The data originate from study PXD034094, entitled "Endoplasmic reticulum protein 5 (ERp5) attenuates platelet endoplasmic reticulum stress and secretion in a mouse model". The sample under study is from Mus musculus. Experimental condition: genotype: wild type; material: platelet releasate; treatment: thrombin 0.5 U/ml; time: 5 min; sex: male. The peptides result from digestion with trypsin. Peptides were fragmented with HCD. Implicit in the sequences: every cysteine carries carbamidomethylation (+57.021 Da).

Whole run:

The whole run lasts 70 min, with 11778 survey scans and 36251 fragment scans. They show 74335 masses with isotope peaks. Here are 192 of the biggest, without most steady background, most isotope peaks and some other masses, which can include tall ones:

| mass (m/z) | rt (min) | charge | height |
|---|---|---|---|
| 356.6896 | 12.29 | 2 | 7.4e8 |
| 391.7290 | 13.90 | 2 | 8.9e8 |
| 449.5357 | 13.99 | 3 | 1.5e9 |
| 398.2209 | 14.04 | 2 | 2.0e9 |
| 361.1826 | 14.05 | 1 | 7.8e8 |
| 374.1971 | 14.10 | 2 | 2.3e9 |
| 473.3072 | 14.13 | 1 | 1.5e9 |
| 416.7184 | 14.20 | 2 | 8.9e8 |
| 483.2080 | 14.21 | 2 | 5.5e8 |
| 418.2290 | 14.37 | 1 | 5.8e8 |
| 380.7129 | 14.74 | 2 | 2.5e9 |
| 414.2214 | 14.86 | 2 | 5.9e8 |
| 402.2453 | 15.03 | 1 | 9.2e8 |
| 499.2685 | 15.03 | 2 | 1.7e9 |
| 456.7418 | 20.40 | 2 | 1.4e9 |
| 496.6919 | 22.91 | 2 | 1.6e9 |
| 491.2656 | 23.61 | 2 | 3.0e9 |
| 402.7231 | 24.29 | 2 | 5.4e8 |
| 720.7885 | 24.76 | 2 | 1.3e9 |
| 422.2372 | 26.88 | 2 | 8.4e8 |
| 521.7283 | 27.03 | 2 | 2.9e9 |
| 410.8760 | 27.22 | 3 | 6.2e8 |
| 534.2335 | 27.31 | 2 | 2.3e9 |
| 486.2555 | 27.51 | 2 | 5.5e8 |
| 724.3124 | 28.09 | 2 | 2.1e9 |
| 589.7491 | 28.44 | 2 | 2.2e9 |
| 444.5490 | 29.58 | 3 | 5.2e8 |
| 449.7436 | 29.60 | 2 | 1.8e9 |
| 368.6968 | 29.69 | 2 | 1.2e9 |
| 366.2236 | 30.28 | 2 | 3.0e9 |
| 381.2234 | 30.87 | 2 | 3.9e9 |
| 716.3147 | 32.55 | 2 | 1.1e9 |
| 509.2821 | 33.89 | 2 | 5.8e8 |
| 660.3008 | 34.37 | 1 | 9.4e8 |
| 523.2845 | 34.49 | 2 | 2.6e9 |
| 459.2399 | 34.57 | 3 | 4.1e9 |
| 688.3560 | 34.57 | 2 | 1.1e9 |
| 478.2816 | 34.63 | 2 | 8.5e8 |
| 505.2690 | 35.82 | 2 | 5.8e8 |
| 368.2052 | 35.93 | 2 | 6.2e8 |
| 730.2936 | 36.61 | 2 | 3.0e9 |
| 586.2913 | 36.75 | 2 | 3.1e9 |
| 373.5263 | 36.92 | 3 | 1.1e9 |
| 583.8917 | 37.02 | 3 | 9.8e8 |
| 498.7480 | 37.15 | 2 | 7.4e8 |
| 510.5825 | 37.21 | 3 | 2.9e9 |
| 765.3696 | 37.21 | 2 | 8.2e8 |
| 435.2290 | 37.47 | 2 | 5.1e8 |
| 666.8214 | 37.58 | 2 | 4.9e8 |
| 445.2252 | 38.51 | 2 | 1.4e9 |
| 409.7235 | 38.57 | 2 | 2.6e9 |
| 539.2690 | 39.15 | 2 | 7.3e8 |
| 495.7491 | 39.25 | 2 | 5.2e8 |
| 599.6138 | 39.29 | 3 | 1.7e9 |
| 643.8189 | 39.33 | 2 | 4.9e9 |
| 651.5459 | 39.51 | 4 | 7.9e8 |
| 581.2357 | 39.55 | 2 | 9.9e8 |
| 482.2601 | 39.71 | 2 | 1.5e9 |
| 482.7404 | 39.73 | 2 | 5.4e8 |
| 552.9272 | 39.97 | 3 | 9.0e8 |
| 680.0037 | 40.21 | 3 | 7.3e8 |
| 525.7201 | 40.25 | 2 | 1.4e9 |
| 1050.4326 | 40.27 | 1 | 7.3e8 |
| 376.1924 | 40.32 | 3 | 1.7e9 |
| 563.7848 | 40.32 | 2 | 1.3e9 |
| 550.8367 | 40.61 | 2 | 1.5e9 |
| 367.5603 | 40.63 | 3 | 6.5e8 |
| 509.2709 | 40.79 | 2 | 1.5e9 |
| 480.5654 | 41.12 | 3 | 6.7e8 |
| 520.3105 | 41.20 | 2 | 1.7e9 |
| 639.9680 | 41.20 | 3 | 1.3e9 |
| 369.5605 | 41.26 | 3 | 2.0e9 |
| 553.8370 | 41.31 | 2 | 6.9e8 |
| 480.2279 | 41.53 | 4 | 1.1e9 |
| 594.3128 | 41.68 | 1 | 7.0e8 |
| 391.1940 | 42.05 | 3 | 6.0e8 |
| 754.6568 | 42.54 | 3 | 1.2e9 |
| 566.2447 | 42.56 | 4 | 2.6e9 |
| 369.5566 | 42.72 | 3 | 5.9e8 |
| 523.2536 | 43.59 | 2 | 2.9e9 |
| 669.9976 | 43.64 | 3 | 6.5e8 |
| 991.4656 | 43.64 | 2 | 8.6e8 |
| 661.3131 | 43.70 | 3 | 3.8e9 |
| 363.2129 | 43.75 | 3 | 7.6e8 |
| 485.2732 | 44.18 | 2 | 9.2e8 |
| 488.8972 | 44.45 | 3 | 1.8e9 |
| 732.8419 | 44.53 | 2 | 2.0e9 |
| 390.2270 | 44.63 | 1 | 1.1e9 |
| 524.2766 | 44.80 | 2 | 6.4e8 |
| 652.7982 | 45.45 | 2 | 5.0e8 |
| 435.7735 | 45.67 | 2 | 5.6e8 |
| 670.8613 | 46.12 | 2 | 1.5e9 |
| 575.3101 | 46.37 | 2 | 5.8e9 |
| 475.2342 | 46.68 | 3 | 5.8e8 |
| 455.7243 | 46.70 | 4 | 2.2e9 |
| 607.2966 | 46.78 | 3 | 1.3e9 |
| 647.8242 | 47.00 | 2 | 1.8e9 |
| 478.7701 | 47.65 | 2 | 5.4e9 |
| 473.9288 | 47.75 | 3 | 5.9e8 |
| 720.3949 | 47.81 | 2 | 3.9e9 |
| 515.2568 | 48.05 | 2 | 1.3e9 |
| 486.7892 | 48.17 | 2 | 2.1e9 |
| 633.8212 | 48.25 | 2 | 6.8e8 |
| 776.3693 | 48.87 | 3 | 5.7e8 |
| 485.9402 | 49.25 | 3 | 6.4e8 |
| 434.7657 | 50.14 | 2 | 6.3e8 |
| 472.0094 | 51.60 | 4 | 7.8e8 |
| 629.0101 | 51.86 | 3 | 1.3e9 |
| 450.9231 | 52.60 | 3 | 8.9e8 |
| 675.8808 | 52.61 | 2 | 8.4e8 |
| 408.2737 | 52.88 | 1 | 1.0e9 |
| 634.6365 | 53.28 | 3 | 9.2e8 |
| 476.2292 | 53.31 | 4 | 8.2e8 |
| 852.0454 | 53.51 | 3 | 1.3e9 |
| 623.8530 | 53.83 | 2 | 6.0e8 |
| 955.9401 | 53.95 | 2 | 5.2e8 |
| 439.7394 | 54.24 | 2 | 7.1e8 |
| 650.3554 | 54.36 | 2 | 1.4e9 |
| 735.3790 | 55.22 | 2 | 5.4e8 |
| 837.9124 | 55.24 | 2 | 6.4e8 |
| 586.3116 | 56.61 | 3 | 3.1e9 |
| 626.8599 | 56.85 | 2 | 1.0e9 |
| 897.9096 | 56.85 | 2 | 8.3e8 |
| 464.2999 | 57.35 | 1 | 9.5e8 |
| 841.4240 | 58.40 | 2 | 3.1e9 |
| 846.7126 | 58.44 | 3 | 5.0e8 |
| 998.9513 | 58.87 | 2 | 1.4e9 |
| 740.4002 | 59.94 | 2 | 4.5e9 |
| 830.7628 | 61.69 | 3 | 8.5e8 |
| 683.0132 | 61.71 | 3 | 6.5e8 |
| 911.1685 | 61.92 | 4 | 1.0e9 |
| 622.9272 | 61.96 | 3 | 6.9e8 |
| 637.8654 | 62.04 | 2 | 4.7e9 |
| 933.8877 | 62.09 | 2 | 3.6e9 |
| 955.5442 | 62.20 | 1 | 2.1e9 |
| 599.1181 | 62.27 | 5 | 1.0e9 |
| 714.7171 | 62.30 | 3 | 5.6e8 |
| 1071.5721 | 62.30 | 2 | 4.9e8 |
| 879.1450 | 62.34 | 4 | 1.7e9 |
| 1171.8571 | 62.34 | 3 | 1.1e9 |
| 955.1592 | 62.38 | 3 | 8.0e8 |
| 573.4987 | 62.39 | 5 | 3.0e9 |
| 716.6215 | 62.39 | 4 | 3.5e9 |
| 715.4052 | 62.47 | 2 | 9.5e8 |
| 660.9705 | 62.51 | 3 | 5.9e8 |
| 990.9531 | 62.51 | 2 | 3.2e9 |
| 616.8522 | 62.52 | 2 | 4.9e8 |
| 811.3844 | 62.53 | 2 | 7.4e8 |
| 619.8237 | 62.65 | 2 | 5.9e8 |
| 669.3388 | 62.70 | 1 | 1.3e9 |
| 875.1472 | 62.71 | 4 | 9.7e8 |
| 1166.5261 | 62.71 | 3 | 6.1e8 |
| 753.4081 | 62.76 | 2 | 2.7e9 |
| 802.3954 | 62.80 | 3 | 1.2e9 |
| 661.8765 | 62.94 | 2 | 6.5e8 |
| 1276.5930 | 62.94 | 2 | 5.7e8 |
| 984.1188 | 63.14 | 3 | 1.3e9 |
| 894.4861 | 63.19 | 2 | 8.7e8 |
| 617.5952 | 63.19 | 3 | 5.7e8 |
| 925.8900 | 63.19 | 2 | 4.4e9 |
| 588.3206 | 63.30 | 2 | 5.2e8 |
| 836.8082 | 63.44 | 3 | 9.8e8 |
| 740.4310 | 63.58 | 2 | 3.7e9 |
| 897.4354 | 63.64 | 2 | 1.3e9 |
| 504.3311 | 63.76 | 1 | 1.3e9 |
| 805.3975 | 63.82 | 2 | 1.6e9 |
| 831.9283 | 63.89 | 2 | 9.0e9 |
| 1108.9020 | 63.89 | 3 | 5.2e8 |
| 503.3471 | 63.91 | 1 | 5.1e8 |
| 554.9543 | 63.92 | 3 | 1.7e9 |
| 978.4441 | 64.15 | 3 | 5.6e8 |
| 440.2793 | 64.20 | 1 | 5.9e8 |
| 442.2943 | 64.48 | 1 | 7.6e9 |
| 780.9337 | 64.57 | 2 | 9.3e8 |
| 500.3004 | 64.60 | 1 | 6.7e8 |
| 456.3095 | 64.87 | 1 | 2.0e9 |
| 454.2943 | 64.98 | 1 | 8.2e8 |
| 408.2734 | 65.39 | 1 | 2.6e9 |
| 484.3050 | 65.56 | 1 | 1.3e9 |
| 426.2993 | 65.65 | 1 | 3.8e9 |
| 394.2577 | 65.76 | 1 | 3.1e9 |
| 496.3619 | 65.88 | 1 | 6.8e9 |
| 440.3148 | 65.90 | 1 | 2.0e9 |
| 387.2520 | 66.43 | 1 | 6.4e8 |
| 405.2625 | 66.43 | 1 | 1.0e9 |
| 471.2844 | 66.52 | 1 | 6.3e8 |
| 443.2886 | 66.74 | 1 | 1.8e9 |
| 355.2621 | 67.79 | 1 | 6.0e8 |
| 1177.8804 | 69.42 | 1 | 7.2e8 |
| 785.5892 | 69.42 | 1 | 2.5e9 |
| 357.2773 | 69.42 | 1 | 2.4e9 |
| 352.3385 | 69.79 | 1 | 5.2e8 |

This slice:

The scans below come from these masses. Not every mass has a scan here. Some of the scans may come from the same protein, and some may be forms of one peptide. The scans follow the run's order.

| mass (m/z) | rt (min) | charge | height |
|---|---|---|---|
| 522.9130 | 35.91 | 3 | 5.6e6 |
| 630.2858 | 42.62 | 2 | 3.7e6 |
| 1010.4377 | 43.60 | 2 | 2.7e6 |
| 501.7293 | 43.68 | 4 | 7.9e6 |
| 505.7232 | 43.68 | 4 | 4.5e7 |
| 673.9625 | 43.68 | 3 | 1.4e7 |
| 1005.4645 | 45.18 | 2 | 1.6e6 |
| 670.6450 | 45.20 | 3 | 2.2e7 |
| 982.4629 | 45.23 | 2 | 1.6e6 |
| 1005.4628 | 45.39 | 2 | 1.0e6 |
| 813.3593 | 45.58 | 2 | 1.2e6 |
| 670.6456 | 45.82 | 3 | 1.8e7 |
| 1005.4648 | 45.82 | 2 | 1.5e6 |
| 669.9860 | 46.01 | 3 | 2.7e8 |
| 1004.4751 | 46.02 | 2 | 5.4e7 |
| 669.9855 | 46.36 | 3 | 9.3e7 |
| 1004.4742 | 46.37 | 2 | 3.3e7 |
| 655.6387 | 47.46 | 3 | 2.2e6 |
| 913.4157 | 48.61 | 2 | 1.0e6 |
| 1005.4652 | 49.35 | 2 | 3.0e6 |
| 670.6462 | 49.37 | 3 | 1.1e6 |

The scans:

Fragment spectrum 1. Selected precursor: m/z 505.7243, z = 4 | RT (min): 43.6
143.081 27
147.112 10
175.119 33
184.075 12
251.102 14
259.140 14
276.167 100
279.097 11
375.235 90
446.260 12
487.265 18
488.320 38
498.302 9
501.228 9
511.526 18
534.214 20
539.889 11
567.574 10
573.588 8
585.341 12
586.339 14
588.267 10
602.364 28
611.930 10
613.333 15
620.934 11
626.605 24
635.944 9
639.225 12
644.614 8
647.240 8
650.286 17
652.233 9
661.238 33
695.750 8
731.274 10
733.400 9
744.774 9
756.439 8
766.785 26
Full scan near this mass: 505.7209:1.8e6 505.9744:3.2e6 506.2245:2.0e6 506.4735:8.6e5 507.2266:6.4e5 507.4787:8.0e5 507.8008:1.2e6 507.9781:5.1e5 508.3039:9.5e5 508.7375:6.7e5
Putative peptide: AADKDTCFSTEGPNLVTR with a calcium ion in place of two protons (+37.947 Da) (unlocalised) - 90%
Peak identities:
175.119	y1
276.167	y2
375.235	y3
488.320	y4
602.364	y5
756.439	y7
588.267	y15^3
626.605	y16^3
650.286	y17^3
143.081	b2
501.228	b5
661.238	b12^2
766.785	b14^2
259.140	y2-17
585.341	y5-17
652.233	b12-18^2

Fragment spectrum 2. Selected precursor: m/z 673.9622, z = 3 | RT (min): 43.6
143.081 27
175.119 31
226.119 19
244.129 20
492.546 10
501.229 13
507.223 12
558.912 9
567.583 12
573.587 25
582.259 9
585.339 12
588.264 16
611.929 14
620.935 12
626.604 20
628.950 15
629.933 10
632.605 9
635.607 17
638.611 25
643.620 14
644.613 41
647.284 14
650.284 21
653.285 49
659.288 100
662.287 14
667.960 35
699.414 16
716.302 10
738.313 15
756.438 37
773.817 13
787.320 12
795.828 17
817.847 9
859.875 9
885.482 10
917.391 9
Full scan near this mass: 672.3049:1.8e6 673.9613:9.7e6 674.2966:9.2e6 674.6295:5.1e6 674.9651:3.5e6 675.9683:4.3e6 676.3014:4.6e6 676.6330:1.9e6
Putative peptide: AADKDTCFSTEGPNLVTR plus a calcium ion in place of two protons (+37.947 Da), site not determined - 40%; anything else - 60%
Peak identities:
175.119	y1
699.414	y6
756.438	y7
885.482	y8
817.847	y14^2
588.264	y15^3
626.604	y16^3
650.284	y17^3
143.081	b2
585.339	y5-17
667.960	parent-18^3

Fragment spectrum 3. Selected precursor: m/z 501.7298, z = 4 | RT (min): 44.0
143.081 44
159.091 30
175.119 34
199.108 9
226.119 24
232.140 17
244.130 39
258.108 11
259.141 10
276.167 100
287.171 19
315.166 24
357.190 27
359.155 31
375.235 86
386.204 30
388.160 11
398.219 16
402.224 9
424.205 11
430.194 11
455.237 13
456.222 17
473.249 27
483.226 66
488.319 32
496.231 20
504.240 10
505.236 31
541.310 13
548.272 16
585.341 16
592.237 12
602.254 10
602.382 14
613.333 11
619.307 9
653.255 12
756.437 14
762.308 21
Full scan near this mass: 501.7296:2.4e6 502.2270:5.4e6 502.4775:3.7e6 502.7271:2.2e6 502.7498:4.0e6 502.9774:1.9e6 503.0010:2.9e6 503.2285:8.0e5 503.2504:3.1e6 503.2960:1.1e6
Compared with scan 1, the neutral mass is about 15.98 Da lighter. Recurring here: scan 1's b2, y1, y2, y3, y4 and y7. Shifted by that mass, divided by the ion's charge: scan 1's b12^2 to 653.255.
Putative peptide: AADKDTCFSTEGPNLVTR + a sodium ion in place of a proton (+21.982 Da) (site open) - 90%
Peak identities:
175.119	y1
276.167	y2
375.235	y3
488.319	y4
756.437	y7
548.272	y10^2
143.081	b2
258.108	b3
386.204	b4
762.308	b7
653.255	b12^2
259.141	y2-17
585.341	y5-17
244.130	int(DK)
315.166	int(ADK)
359.155	int(DKD)
430.194	int(ADKD)

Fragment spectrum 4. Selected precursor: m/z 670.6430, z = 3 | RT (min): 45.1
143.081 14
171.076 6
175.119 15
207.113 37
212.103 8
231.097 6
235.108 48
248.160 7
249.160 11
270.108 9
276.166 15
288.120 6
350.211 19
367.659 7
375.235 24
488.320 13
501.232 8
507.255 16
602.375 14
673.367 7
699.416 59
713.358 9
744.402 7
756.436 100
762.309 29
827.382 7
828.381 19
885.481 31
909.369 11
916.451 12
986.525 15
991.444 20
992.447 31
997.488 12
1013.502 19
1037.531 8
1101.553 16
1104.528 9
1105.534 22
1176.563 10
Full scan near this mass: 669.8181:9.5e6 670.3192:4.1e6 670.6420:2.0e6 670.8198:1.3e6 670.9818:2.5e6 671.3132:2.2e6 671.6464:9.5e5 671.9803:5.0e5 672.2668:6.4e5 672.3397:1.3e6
Compared with scan 3, the neutral mass is about 6.02 Da heavier. The peaks in common include scan 3's b2, b7, y1, y2, y3, y4 and y7.
Putative peptide: AADKDTCFS[Formyl]TEGPNLVTR - 85%; anything else - 15%
Peak identities:
175.119	y1
276.166	y2
375.235	y3
488.320	y4
699.416	y6
350.211	y6^2
756.436	y7
885.481	y8
986.525	y9
1101.553	y10
143.081	b2
501.232	b5
762.309	b7
909.369	b8
212.103	int(PN)
231.097	int(TE)
270.108	int(TEG-18)
288.120	int(TEG)

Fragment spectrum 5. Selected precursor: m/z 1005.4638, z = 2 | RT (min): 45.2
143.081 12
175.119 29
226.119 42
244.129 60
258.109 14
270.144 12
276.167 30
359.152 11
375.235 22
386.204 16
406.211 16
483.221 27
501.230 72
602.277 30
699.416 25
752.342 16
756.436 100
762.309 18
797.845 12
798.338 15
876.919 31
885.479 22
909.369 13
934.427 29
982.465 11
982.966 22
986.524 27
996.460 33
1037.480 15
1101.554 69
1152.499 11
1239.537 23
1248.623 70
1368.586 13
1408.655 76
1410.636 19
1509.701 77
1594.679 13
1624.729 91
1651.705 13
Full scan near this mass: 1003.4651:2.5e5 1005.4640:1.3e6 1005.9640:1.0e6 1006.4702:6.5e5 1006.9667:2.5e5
Same neutral mass as scan 4, in a different charge state and at about the same time. The peaks in common include that scan's y1, y2, y3, y6, y7, y8, y9 and y10.
Putative peptide: AADKDTCFS[Formyl]TEGPNLVTR - 85%; anything else - 15%
Peak identities:
175.119	y1
276.167	y2
375.235	y3
699.416	y6
756.436	y7
885.479	y8
986.524	y9
1101.554	y10
1248.623	y11
1408.655	y12
1509.701	y13
1624.729	y14
876.919	y15^2
934.427	y16^2
143.081	b2
258.109	b3
386.204	b4
501.230	b5
602.277	b6
762.309	b7
909.369	b8
483.221	b5-18
996.460	parent-18^2
244.129	int(DK)

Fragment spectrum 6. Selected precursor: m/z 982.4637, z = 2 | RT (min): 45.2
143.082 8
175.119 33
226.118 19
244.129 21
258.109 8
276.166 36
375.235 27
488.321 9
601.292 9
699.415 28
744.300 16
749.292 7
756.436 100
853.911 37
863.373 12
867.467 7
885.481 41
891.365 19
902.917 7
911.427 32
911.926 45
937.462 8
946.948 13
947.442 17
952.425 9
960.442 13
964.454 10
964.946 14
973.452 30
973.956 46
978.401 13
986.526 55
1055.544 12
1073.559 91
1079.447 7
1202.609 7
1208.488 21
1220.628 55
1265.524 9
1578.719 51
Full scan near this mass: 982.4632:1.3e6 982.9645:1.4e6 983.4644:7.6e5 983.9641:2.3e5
Putative peptide: AADKD[Dehydrated]TCFSTEGPNLVTR - 45%; AADKDT[Dehydrated]CFSTEGPNLVTR - 45%
Localization is not certain.
Peak identities under the best match:
175.119	y1
276.166	y2
375.235	y3
488.321	y4
699.415	y6
756.436	y7
885.481	y8
986.526	y9
1073.559	y10
1220.628	y11
1578.719	y14
853.911	y15^2
911.427	y16^2
946.948	y17^2
143.082	b2
258.109	b3
744.300	b7
891.365	b8
978.401	b9
1079.447	b10
1208.488	b11
867.467	y8-18
1055.544	y10-18
1202.609	y11-18
902.917	y16-17^2
863.373	a8
973.452	parent-18^2
973.956	parent-17^2
226.118	int(KD[Dehydrated])
244.129	int(DK)
911.926	y16^2 M+1
947.442	y17^2 M+1

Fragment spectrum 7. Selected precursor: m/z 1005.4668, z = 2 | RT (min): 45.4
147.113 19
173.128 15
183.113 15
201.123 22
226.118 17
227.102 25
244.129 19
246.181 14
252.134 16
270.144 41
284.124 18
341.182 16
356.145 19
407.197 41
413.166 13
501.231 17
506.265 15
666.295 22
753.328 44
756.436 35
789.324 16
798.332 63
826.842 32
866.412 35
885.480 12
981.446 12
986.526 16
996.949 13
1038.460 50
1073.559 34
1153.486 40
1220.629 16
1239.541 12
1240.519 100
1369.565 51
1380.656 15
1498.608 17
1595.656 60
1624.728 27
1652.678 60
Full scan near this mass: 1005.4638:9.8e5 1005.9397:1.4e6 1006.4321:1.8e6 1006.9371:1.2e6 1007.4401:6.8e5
Putative peptide: AADKDT[Formyl]CFSTEGPNLVTR - 40%; anything else - 60%
Peak identities:
756.436	y7
885.480	y8
986.526	y9
1073.559	y10
1220.629	y11
1380.656	y12
1624.728	y14
501.231	b5
996.949	parent-17^2

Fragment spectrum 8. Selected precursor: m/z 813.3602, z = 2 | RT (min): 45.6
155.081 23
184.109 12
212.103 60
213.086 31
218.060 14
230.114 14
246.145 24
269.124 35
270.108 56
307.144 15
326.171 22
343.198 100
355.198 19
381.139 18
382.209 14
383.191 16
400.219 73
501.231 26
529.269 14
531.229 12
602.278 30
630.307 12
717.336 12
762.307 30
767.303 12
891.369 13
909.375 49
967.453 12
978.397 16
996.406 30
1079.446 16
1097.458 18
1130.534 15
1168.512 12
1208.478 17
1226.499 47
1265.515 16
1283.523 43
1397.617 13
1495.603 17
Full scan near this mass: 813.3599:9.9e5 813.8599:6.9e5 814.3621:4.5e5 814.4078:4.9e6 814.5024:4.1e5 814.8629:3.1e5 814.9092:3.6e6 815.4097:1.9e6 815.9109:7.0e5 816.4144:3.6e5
Against scan 4, the neutral mass is about 384.20 Da lighter. Recurring here: scan 4's b5, b7 and b8. Shifted by that mass: that scan's y10 to 717.336 (y7 here).
Putative peptide: AADKDTCFSTEGPNL - 99%
Peak identities:
246.145	y2
343.198	y3
400.219	y4
630.307	y6
717.336	y7
501.231	b5
602.278	b6
762.307	b7
909.375	b8
996.406	b9
1097.458	b10
1226.499	b11
1283.523	b12
326.171	y3-17
382.209	y4-18
383.191	y4-17
891.369	b8-18
978.397	b9-18
1079.446	b10-18
1208.478	b11-18
1265.515	b12-18
230.114	a3
155.081	int(GP)
184.109	int(PN-28)
212.103	int(PN)
269.124	int(GPN)

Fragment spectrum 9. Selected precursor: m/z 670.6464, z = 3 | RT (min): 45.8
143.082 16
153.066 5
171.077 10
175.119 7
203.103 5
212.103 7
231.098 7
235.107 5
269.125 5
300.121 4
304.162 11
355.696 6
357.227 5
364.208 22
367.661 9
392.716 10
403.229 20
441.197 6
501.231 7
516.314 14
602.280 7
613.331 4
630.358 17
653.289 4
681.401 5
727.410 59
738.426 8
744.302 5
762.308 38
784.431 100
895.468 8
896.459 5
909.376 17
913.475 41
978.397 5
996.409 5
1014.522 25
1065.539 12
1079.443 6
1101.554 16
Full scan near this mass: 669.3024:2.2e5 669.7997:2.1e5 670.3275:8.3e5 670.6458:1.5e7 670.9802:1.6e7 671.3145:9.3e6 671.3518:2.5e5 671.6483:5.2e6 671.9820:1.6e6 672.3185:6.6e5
Same neutral mass as scan 5, at another charge. A modification may sit on another residue here, which would move the fragments between the two sites. Recurring here: that scan's b2, b5, b6, b7, b8, y1 and y10.
Putative peptide: AADKDTCFSTEGPNLVT[Formyl]R - 90%
Peak identities:
175.119	y1
304.162	y2
403.229	y3
516.314	y4
630.358	y5
727.410	y6
364.208	y6^2
784.431	y7
392.716	y7^2
913.475	y8
1014.522	y9
1101.554	y10
143.082	b2
501.231	b5
602.280	b6
762.308	b7
909.376	b8
996.409	b9
613.331	y5-17
355.696	y6-17^2
895.468	y8-18
744.302	b7-18
978.397	b9-18
1079.443	b10-18
203.103	int(TE-28)
212.103	int(PN)
231.098	int(TE)
235.107	int(FS)
269.125	int(GPN)

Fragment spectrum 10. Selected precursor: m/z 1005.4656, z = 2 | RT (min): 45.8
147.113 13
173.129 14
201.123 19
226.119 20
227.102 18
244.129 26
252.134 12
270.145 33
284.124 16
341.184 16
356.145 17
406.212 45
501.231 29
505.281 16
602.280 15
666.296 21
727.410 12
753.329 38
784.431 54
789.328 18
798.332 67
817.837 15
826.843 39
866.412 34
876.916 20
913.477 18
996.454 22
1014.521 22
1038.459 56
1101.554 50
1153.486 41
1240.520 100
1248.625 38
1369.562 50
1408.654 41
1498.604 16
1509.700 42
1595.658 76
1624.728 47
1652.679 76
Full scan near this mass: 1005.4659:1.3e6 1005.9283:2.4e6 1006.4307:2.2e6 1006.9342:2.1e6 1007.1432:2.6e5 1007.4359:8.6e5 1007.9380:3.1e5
Same neutral mass as scan 9, in a different charge state and at about the same time. The peaks in common include that scan's b5, b6, y6, y7, y8, y9 and y10.
Putative peptide: AADKDTCFSTEGPNLVT[Formyl]R - 80%; anything else - 20%
Peak identities:
727.410	y6
784.431	y7
913.477	y8
1014.521	y9
1101.554	y10
1248.625	y11
1408.654	y12
1509.700	y13
1624.728	y14
876.916	y15^2
501.231	b5
602.280	b6
996.454	parent-18^2
284.124	int(EGP)

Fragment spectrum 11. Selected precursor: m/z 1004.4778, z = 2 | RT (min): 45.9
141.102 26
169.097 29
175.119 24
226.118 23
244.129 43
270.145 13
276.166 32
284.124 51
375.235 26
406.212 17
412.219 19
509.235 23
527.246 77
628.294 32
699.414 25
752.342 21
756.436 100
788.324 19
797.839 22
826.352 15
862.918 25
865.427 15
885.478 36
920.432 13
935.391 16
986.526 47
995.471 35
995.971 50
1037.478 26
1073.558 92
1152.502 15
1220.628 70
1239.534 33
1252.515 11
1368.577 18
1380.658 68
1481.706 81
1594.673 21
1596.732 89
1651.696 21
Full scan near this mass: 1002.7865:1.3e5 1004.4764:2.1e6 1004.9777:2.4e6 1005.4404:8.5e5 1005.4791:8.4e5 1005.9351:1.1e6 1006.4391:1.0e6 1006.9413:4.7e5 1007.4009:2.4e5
Relative to scan 4, the neutral mass is about 1.97 Da lighter. Shared peaks include scan 4's y1, y2, y3, y6, y7, y8 and y9.
Putative peptide: [Delta:H(2)C(2)]-AADKDTCFSTEGPNLVTR - 90%
Peak identities:
175.119	y1
276.166	y2
375.235	y3
699.414	y6
756.436	y7
885.478	y8
986.526	y9
1073.558	y10
1220.628	y11
1380.658	y12
1481.706	y13
1596.732	y14
862.918	y15^2
920.432	y16^2
169.097	b2
284.124	b3
412.219	b4
527.246	b5
628.294	b6
788.324	b7
935.391	b8
1252.515	b11
509.235	b5-18
141.102	a2
995.471	parent-18^2
995.971	parent-17^2
244.129	int(DK)

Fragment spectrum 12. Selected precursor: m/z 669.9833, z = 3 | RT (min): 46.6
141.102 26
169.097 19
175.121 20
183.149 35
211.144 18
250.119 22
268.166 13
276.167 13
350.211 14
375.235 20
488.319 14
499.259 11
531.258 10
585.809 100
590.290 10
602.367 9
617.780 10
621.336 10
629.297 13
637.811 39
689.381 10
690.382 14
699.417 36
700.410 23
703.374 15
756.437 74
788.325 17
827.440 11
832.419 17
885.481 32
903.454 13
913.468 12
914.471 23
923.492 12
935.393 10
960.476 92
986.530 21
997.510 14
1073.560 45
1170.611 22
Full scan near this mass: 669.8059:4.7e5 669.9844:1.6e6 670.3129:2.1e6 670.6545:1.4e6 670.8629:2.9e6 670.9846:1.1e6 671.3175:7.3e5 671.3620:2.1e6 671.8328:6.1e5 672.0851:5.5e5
Same neutral mass as scan 11, in a different charge state. Recurring here: scan 11's y1, y2, y3, y6, y7, y8, y9 and y10.
Putative peptide: [Delta:H(2)C(2)]-AADKDTCFSTEGPNLVTR - 85%; anything else - 15%
Peak identities:
175.121	y1
276.167	y2
375.235	y3
488.319	y4
602.367	y5
699.417	y6
350.211	y6^2
756.437	y7
885.481	y8
986.530	y9
1073.560	y10
169.097	b2
788.325	b7
935.393	b8
141.102	a2

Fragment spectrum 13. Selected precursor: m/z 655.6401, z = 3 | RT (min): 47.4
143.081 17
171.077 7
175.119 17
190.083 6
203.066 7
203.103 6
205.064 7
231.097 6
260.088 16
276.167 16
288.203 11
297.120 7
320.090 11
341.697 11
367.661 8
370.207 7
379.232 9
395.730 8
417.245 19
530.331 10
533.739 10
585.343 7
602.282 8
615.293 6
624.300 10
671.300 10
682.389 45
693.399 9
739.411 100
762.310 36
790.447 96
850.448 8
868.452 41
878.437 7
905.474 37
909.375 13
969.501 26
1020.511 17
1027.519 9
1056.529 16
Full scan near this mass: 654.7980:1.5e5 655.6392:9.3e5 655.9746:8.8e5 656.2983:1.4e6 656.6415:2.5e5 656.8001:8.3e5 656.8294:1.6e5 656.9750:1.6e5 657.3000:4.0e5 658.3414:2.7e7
Compared with scan 3, the neutral mass is about 38.99 Da lighter. Shared peaks include that scan's b2, b7, y1 and y2.
Putative peptide: AADKDTCFSTEGPN[Ammonia-loss]LVTR - 70%; anything else - 30%
Peak identities:
175.119	y1
276.167	y2
682.389	y6
341.697	y6^2
739.411	y7
370.207	y7^2
868.452	y8
969.501	y9
1056.529	y10
143.081	b2
602.282	b6
762.310	b7
909.375	b8
850.448	y8-18
203.103	int(TE-28)
231.097	int(TE)

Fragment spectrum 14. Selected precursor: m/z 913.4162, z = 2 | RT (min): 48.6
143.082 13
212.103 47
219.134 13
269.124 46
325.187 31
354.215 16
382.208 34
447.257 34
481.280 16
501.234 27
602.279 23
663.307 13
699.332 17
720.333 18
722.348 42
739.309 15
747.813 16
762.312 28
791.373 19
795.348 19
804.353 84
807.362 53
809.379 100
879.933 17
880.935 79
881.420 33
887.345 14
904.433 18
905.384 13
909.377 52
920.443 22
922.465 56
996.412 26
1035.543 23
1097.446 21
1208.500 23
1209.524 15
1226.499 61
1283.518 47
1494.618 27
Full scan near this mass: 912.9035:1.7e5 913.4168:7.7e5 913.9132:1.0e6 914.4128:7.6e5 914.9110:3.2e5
Against scan 8, this peptide measures about 200.11 Da heavier. Recurring here: scan 8's b5, b6, b7, b8, b9, b10, b11 and b12.
Putative peptide: AADKDTCFSTEGPNLVT - 99%
Peak identities:
219.134	y2
143.082	b2
501.234	b5
602.279	b6
762.312	b7
909.377	b8
996.412	b9
1097.446	b10
1226.499	b11
1283.518	b12
1494.618	b14
747.813	b14^2
804.353	b15^2
1208.500	b11-18
739.309	b14-17^2
795.348	b15-18^2
269.124	int(GPN)
325.187	int(PNL)
382.208	int(GPNL)

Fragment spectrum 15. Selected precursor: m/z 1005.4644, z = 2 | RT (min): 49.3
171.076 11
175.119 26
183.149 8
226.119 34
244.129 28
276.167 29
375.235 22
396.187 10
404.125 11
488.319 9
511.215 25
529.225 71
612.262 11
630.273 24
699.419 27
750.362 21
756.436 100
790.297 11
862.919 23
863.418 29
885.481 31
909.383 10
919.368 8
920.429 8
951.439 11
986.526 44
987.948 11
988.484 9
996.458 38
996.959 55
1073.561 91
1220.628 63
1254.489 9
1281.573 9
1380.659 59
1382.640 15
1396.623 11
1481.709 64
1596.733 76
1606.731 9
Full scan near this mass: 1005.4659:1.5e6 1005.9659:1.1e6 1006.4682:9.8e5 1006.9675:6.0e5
Same precursor as scan 5, but 4 min later. A modification may sit on another residue here, which would move the fragments between the two sites. Recurring here: scan 5's y1, y2, y3, y6, y7, y8 and y9.
Putative peptide: [Formyl]-AADKDTCFSTEGPNLVTR - 90%
Peak identities:
175.119	y1
276.167	y2
375.235	y3
488.319	y4
699.419	y6
756.436	y7
885.481	y8
986.526	y9
1073.561	y10
1220.628	y11
1380.659	y12
1481.709	y13
1596.733	y14
862.919	y15^2
920.429	y16^2
171.076	b2
529.225	b5
630.273	b6
790.297	b7
1254.489	b11
396.187	b4-18
511.215	b5-18
612.262	b6-18
919.368	b8-18
996.458	parent-18^2
996.959	parent-17^2
244.129	int(DK)
863.418	y15^2 M+1

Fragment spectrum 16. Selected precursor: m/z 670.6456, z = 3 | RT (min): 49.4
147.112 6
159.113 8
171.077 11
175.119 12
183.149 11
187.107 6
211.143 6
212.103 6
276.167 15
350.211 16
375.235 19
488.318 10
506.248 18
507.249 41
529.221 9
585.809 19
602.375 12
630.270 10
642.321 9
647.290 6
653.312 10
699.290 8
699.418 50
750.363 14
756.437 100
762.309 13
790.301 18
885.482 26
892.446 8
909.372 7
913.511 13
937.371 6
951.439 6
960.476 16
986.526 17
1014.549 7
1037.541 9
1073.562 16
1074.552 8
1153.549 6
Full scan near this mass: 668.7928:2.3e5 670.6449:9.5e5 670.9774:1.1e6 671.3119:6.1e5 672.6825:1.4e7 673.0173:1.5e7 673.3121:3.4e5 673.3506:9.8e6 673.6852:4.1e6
Same neutral mass as scan 15, in a different charge state and at about the same time. Recurring here: that scan's y2, y3, y4, y6, y7, y8, y9 and y10.
Putative peptide: [Formyl]-AADKDTCFSTEGPNLVTR - 85%; anything else - 15%
Peak identities:
175.119	y1
276.167	y2
375.235	y3
488.318	y4
699.418	y6
350.211	y6^2
756.437	y7
885.482	y8
986.526	y9
1073.562	y10
171.077	b2
529.221	b5
630.270	b6
790.301	b7
937.371	b8
762.309	a7
909.372	a8
212.103	int(PN)

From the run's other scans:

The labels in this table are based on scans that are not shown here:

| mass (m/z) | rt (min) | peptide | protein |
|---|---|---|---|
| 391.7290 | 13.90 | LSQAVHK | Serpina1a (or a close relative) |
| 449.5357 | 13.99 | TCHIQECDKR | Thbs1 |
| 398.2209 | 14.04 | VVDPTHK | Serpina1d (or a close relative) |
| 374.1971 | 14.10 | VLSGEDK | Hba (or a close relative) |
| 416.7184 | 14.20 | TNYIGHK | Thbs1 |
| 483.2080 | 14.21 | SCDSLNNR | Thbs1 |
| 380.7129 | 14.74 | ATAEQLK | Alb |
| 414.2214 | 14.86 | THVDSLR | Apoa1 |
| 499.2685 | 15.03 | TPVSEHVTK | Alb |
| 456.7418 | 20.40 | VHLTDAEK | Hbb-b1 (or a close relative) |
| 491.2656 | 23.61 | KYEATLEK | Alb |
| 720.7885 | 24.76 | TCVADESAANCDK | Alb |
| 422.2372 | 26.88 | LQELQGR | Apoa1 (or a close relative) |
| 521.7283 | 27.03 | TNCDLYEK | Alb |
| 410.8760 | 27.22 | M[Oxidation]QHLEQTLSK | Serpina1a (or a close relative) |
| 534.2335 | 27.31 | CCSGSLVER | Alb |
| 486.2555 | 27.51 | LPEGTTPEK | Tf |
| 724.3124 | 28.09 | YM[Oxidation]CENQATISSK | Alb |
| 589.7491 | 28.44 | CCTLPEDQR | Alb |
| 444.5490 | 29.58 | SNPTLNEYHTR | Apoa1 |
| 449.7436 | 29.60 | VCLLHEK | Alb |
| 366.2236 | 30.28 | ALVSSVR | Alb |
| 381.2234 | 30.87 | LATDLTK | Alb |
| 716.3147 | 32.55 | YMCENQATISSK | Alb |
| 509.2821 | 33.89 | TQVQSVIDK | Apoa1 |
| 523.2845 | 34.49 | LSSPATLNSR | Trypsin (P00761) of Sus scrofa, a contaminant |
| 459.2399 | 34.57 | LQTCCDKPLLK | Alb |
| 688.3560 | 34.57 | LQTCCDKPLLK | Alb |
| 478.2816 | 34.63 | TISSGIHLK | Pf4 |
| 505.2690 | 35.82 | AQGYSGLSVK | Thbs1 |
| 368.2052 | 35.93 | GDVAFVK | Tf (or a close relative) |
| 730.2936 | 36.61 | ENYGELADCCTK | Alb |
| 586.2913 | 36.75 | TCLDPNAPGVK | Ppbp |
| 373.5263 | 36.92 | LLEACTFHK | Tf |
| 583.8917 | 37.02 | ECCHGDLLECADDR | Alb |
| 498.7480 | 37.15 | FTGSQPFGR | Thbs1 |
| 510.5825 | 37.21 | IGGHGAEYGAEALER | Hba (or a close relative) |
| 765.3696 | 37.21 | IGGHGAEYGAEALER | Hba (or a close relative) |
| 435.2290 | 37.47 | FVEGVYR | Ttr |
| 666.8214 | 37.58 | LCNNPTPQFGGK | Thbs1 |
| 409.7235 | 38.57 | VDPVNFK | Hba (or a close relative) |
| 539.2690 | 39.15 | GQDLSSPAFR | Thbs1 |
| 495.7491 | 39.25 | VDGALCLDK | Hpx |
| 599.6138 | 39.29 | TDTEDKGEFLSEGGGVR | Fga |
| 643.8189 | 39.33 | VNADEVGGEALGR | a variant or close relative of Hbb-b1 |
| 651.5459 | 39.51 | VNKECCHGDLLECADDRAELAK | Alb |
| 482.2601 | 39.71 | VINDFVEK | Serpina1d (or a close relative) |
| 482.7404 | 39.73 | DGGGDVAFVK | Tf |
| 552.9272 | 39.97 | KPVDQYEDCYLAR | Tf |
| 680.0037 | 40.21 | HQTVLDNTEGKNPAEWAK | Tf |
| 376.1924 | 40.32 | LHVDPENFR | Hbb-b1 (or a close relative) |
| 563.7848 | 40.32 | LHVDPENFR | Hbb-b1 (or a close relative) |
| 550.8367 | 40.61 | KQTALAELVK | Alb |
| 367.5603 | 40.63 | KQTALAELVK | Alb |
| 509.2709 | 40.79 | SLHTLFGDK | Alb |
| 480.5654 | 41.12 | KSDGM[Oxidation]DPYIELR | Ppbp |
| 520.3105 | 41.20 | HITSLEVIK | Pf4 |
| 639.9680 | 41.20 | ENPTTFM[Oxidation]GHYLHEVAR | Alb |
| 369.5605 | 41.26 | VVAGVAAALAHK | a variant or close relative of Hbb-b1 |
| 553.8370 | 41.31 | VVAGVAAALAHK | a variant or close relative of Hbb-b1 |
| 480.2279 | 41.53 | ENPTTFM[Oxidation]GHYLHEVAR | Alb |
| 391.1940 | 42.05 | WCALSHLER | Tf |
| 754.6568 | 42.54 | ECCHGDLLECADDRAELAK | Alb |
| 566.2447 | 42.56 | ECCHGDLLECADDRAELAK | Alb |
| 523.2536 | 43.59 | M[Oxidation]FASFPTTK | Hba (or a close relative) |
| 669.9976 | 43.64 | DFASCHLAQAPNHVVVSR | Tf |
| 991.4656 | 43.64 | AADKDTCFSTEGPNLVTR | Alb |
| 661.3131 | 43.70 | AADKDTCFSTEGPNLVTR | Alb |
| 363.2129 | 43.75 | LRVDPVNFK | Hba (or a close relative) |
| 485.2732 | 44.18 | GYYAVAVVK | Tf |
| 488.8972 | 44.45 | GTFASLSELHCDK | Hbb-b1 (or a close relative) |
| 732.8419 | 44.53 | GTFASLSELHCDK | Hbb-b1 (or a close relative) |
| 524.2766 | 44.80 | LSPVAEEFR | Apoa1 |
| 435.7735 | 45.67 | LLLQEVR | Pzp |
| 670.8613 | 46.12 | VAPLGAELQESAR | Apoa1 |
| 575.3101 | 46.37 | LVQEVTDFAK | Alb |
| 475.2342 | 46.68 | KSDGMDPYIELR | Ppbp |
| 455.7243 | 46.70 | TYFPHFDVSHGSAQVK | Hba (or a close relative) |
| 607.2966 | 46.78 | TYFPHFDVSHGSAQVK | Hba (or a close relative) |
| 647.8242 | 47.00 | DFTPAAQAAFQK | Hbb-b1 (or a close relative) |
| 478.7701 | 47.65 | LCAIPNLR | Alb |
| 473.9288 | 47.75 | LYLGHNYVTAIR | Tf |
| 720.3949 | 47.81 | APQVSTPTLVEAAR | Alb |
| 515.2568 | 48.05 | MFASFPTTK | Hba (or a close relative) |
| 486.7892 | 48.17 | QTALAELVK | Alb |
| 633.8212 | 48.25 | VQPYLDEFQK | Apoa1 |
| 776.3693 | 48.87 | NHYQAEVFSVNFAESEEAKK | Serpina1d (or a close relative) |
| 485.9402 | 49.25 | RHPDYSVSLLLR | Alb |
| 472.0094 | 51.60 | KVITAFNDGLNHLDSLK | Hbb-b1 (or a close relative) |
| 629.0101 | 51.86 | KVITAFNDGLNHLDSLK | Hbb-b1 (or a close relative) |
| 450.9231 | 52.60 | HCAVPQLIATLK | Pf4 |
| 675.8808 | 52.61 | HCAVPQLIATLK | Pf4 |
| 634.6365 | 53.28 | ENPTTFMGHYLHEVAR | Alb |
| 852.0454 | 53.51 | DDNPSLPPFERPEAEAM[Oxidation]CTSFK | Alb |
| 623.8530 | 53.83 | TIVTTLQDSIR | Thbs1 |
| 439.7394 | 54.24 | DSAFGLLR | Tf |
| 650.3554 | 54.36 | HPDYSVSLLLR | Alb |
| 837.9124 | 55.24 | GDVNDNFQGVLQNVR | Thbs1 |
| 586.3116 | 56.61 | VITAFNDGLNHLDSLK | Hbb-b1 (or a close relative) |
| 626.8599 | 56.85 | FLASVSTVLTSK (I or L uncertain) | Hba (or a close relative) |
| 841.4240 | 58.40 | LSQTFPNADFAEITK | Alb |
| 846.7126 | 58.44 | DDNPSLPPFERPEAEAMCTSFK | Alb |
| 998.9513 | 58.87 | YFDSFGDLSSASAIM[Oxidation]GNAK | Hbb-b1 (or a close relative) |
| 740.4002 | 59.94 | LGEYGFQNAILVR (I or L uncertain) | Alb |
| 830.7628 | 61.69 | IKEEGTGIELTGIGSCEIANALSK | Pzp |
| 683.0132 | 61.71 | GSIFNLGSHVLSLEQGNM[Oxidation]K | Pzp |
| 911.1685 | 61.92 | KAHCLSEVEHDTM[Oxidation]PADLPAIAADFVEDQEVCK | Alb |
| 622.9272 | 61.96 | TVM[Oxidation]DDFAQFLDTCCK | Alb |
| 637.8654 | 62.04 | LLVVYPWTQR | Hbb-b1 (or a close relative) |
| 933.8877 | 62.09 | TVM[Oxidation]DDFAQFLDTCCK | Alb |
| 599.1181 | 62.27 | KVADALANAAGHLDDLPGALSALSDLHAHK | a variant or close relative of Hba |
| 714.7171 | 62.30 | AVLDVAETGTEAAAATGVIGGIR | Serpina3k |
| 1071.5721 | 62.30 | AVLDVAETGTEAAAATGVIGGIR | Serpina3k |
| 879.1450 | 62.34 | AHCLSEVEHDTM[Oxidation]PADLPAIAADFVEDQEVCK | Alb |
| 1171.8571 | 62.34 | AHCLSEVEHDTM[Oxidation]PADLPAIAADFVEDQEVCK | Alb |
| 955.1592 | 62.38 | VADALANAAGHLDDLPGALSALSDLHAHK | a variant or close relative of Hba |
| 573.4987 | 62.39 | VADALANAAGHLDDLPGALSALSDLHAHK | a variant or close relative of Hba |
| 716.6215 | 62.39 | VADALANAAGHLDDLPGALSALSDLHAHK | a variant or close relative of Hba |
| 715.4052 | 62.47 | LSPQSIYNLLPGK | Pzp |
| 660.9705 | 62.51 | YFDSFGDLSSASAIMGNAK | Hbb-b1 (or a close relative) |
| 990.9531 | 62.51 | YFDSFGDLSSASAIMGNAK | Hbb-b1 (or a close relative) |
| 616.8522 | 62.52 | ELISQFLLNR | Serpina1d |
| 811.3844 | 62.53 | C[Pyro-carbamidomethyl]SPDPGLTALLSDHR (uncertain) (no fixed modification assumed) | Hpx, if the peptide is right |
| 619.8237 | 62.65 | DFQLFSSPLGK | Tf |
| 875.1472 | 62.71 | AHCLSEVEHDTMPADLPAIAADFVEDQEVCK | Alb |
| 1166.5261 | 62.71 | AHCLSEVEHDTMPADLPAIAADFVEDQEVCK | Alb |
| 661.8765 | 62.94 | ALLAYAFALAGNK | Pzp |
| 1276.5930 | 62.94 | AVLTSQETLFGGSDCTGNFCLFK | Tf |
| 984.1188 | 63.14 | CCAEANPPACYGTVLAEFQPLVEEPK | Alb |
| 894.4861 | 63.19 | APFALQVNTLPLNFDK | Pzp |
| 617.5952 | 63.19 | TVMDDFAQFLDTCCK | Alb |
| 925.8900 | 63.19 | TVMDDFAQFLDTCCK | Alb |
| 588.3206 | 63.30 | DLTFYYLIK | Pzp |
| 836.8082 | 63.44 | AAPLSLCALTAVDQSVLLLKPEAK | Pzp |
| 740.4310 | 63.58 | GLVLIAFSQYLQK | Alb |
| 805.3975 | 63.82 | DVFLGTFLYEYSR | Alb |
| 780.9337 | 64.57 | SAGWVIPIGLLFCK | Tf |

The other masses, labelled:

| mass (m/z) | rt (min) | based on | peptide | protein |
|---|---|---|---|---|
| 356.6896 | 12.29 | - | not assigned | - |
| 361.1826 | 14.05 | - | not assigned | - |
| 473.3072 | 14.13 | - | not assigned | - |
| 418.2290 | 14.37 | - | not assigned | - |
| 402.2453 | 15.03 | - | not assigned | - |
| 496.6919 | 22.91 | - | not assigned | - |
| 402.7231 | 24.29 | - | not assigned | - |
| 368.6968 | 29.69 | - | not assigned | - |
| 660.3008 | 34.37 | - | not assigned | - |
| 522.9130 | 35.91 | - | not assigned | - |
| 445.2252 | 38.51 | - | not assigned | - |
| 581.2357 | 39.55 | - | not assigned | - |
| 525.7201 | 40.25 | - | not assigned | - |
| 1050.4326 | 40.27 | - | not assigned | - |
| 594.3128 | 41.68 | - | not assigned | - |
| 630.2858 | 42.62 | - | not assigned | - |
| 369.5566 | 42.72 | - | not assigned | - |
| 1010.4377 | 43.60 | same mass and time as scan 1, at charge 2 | AADKDTCFSTEGPNLVTR with a calcium ion in place of two protons (+37.947 Da); the site is not settled | Alb |
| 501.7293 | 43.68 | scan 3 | AADKDTCFSTEGPNLVTR with a sodium ion in place of a proton (+21.982 Da); the site is not settled | Alb |
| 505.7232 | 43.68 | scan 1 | AADKDTCFSTEGPNLVTR plus a calcium ion in place of two protons (+37.947 Da), site not determined | Alb |
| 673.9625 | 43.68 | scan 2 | AADKDTCFSTEGPNLVTR + a calcium ion in place of two protons (+37.947 Da) (site open) (only a guess) | Alb, if the peptide is right |
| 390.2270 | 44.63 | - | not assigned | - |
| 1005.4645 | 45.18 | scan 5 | AADKDTCFS[Formyl]TEGPNLVTR | Alb |
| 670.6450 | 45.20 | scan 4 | AADKDTCFS[Formyl]TEGPNLVTR | Alb |
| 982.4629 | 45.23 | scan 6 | AADKD[Dehydrated]TCFSTEGPNLVTR (site uncertain) | Alb |
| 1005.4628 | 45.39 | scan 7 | AADKDT[Formyl]CFSTEGPNLVTR (only a guess) | Alb, if the peptide is right |
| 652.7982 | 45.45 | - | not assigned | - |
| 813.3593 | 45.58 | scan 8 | AADKDTCFSTEGPNL | Alb |
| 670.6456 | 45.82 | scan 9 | AADKDTCFSTEGPNLVT[Formyl]R | Alb |
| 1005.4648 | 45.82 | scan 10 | AADKDTCFSTEGPNLVT[Formyl]R (uncertain) | Alb, if the peptide is right |
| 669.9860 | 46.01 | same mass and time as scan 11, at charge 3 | [Delta:H(2)C(2)]-AADKDTCFSTEGPNLVTR | Alb |
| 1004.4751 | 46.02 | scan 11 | [Delta:H(2)C(2)]-AADKDTCFSTEGPNLVTR | Alb |
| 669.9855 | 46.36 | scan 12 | [Delta:H(2)C(2)]-AADKDTCFSTEGPNLVTR | Alb |
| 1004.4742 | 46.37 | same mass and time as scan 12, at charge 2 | [Delta:H(2)C(2)]-AADKDTCFSTEGPNLVTR | Alb |
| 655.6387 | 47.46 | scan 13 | AADKDTCFSTEGPN[Ammonia-loss]LVTR (uncertain) | Alb, if the peptide is right |
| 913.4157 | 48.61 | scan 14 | AADKDTCFSTEGPNLVT | Alb |
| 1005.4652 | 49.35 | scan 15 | [Formyl]-AADKDTCFSTEGPNLVTR | Alb |
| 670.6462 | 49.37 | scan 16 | [Formyl]-AADKDTCFSTEGPNLVTR | Alb |
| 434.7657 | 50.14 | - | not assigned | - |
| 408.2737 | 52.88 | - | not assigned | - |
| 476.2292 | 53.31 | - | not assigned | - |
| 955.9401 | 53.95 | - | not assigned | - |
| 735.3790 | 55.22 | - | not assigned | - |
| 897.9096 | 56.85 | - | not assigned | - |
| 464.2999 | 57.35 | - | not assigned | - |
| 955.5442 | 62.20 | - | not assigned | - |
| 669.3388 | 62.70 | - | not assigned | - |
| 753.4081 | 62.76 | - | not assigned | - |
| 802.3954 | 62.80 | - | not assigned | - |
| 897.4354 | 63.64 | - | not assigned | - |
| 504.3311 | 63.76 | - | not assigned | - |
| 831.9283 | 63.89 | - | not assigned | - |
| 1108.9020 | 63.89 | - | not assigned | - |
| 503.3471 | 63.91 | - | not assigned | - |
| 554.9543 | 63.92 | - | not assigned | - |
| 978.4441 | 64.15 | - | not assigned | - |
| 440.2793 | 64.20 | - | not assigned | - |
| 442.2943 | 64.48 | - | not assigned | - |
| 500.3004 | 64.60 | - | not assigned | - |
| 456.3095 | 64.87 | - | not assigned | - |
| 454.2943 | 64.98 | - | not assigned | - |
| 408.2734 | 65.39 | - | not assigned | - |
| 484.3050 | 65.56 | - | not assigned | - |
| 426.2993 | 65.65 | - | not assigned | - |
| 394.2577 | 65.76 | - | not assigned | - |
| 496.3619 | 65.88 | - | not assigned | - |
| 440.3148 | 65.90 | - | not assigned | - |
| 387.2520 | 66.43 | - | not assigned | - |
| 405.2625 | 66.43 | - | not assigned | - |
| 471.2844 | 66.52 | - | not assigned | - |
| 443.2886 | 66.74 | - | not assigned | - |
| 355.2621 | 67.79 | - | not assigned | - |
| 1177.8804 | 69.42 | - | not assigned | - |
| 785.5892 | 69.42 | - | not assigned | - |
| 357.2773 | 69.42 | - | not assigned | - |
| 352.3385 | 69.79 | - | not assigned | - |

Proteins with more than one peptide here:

- Scans 1, 3, 4, 5, 6, 8, 9, 11, 12, 14, 15 and 16: 3 peptides of Albumin (Alb, P07724). These scans cover residues 585-602 of its 608 residues. Scans 2, 7, 10 and 13 may belong here too.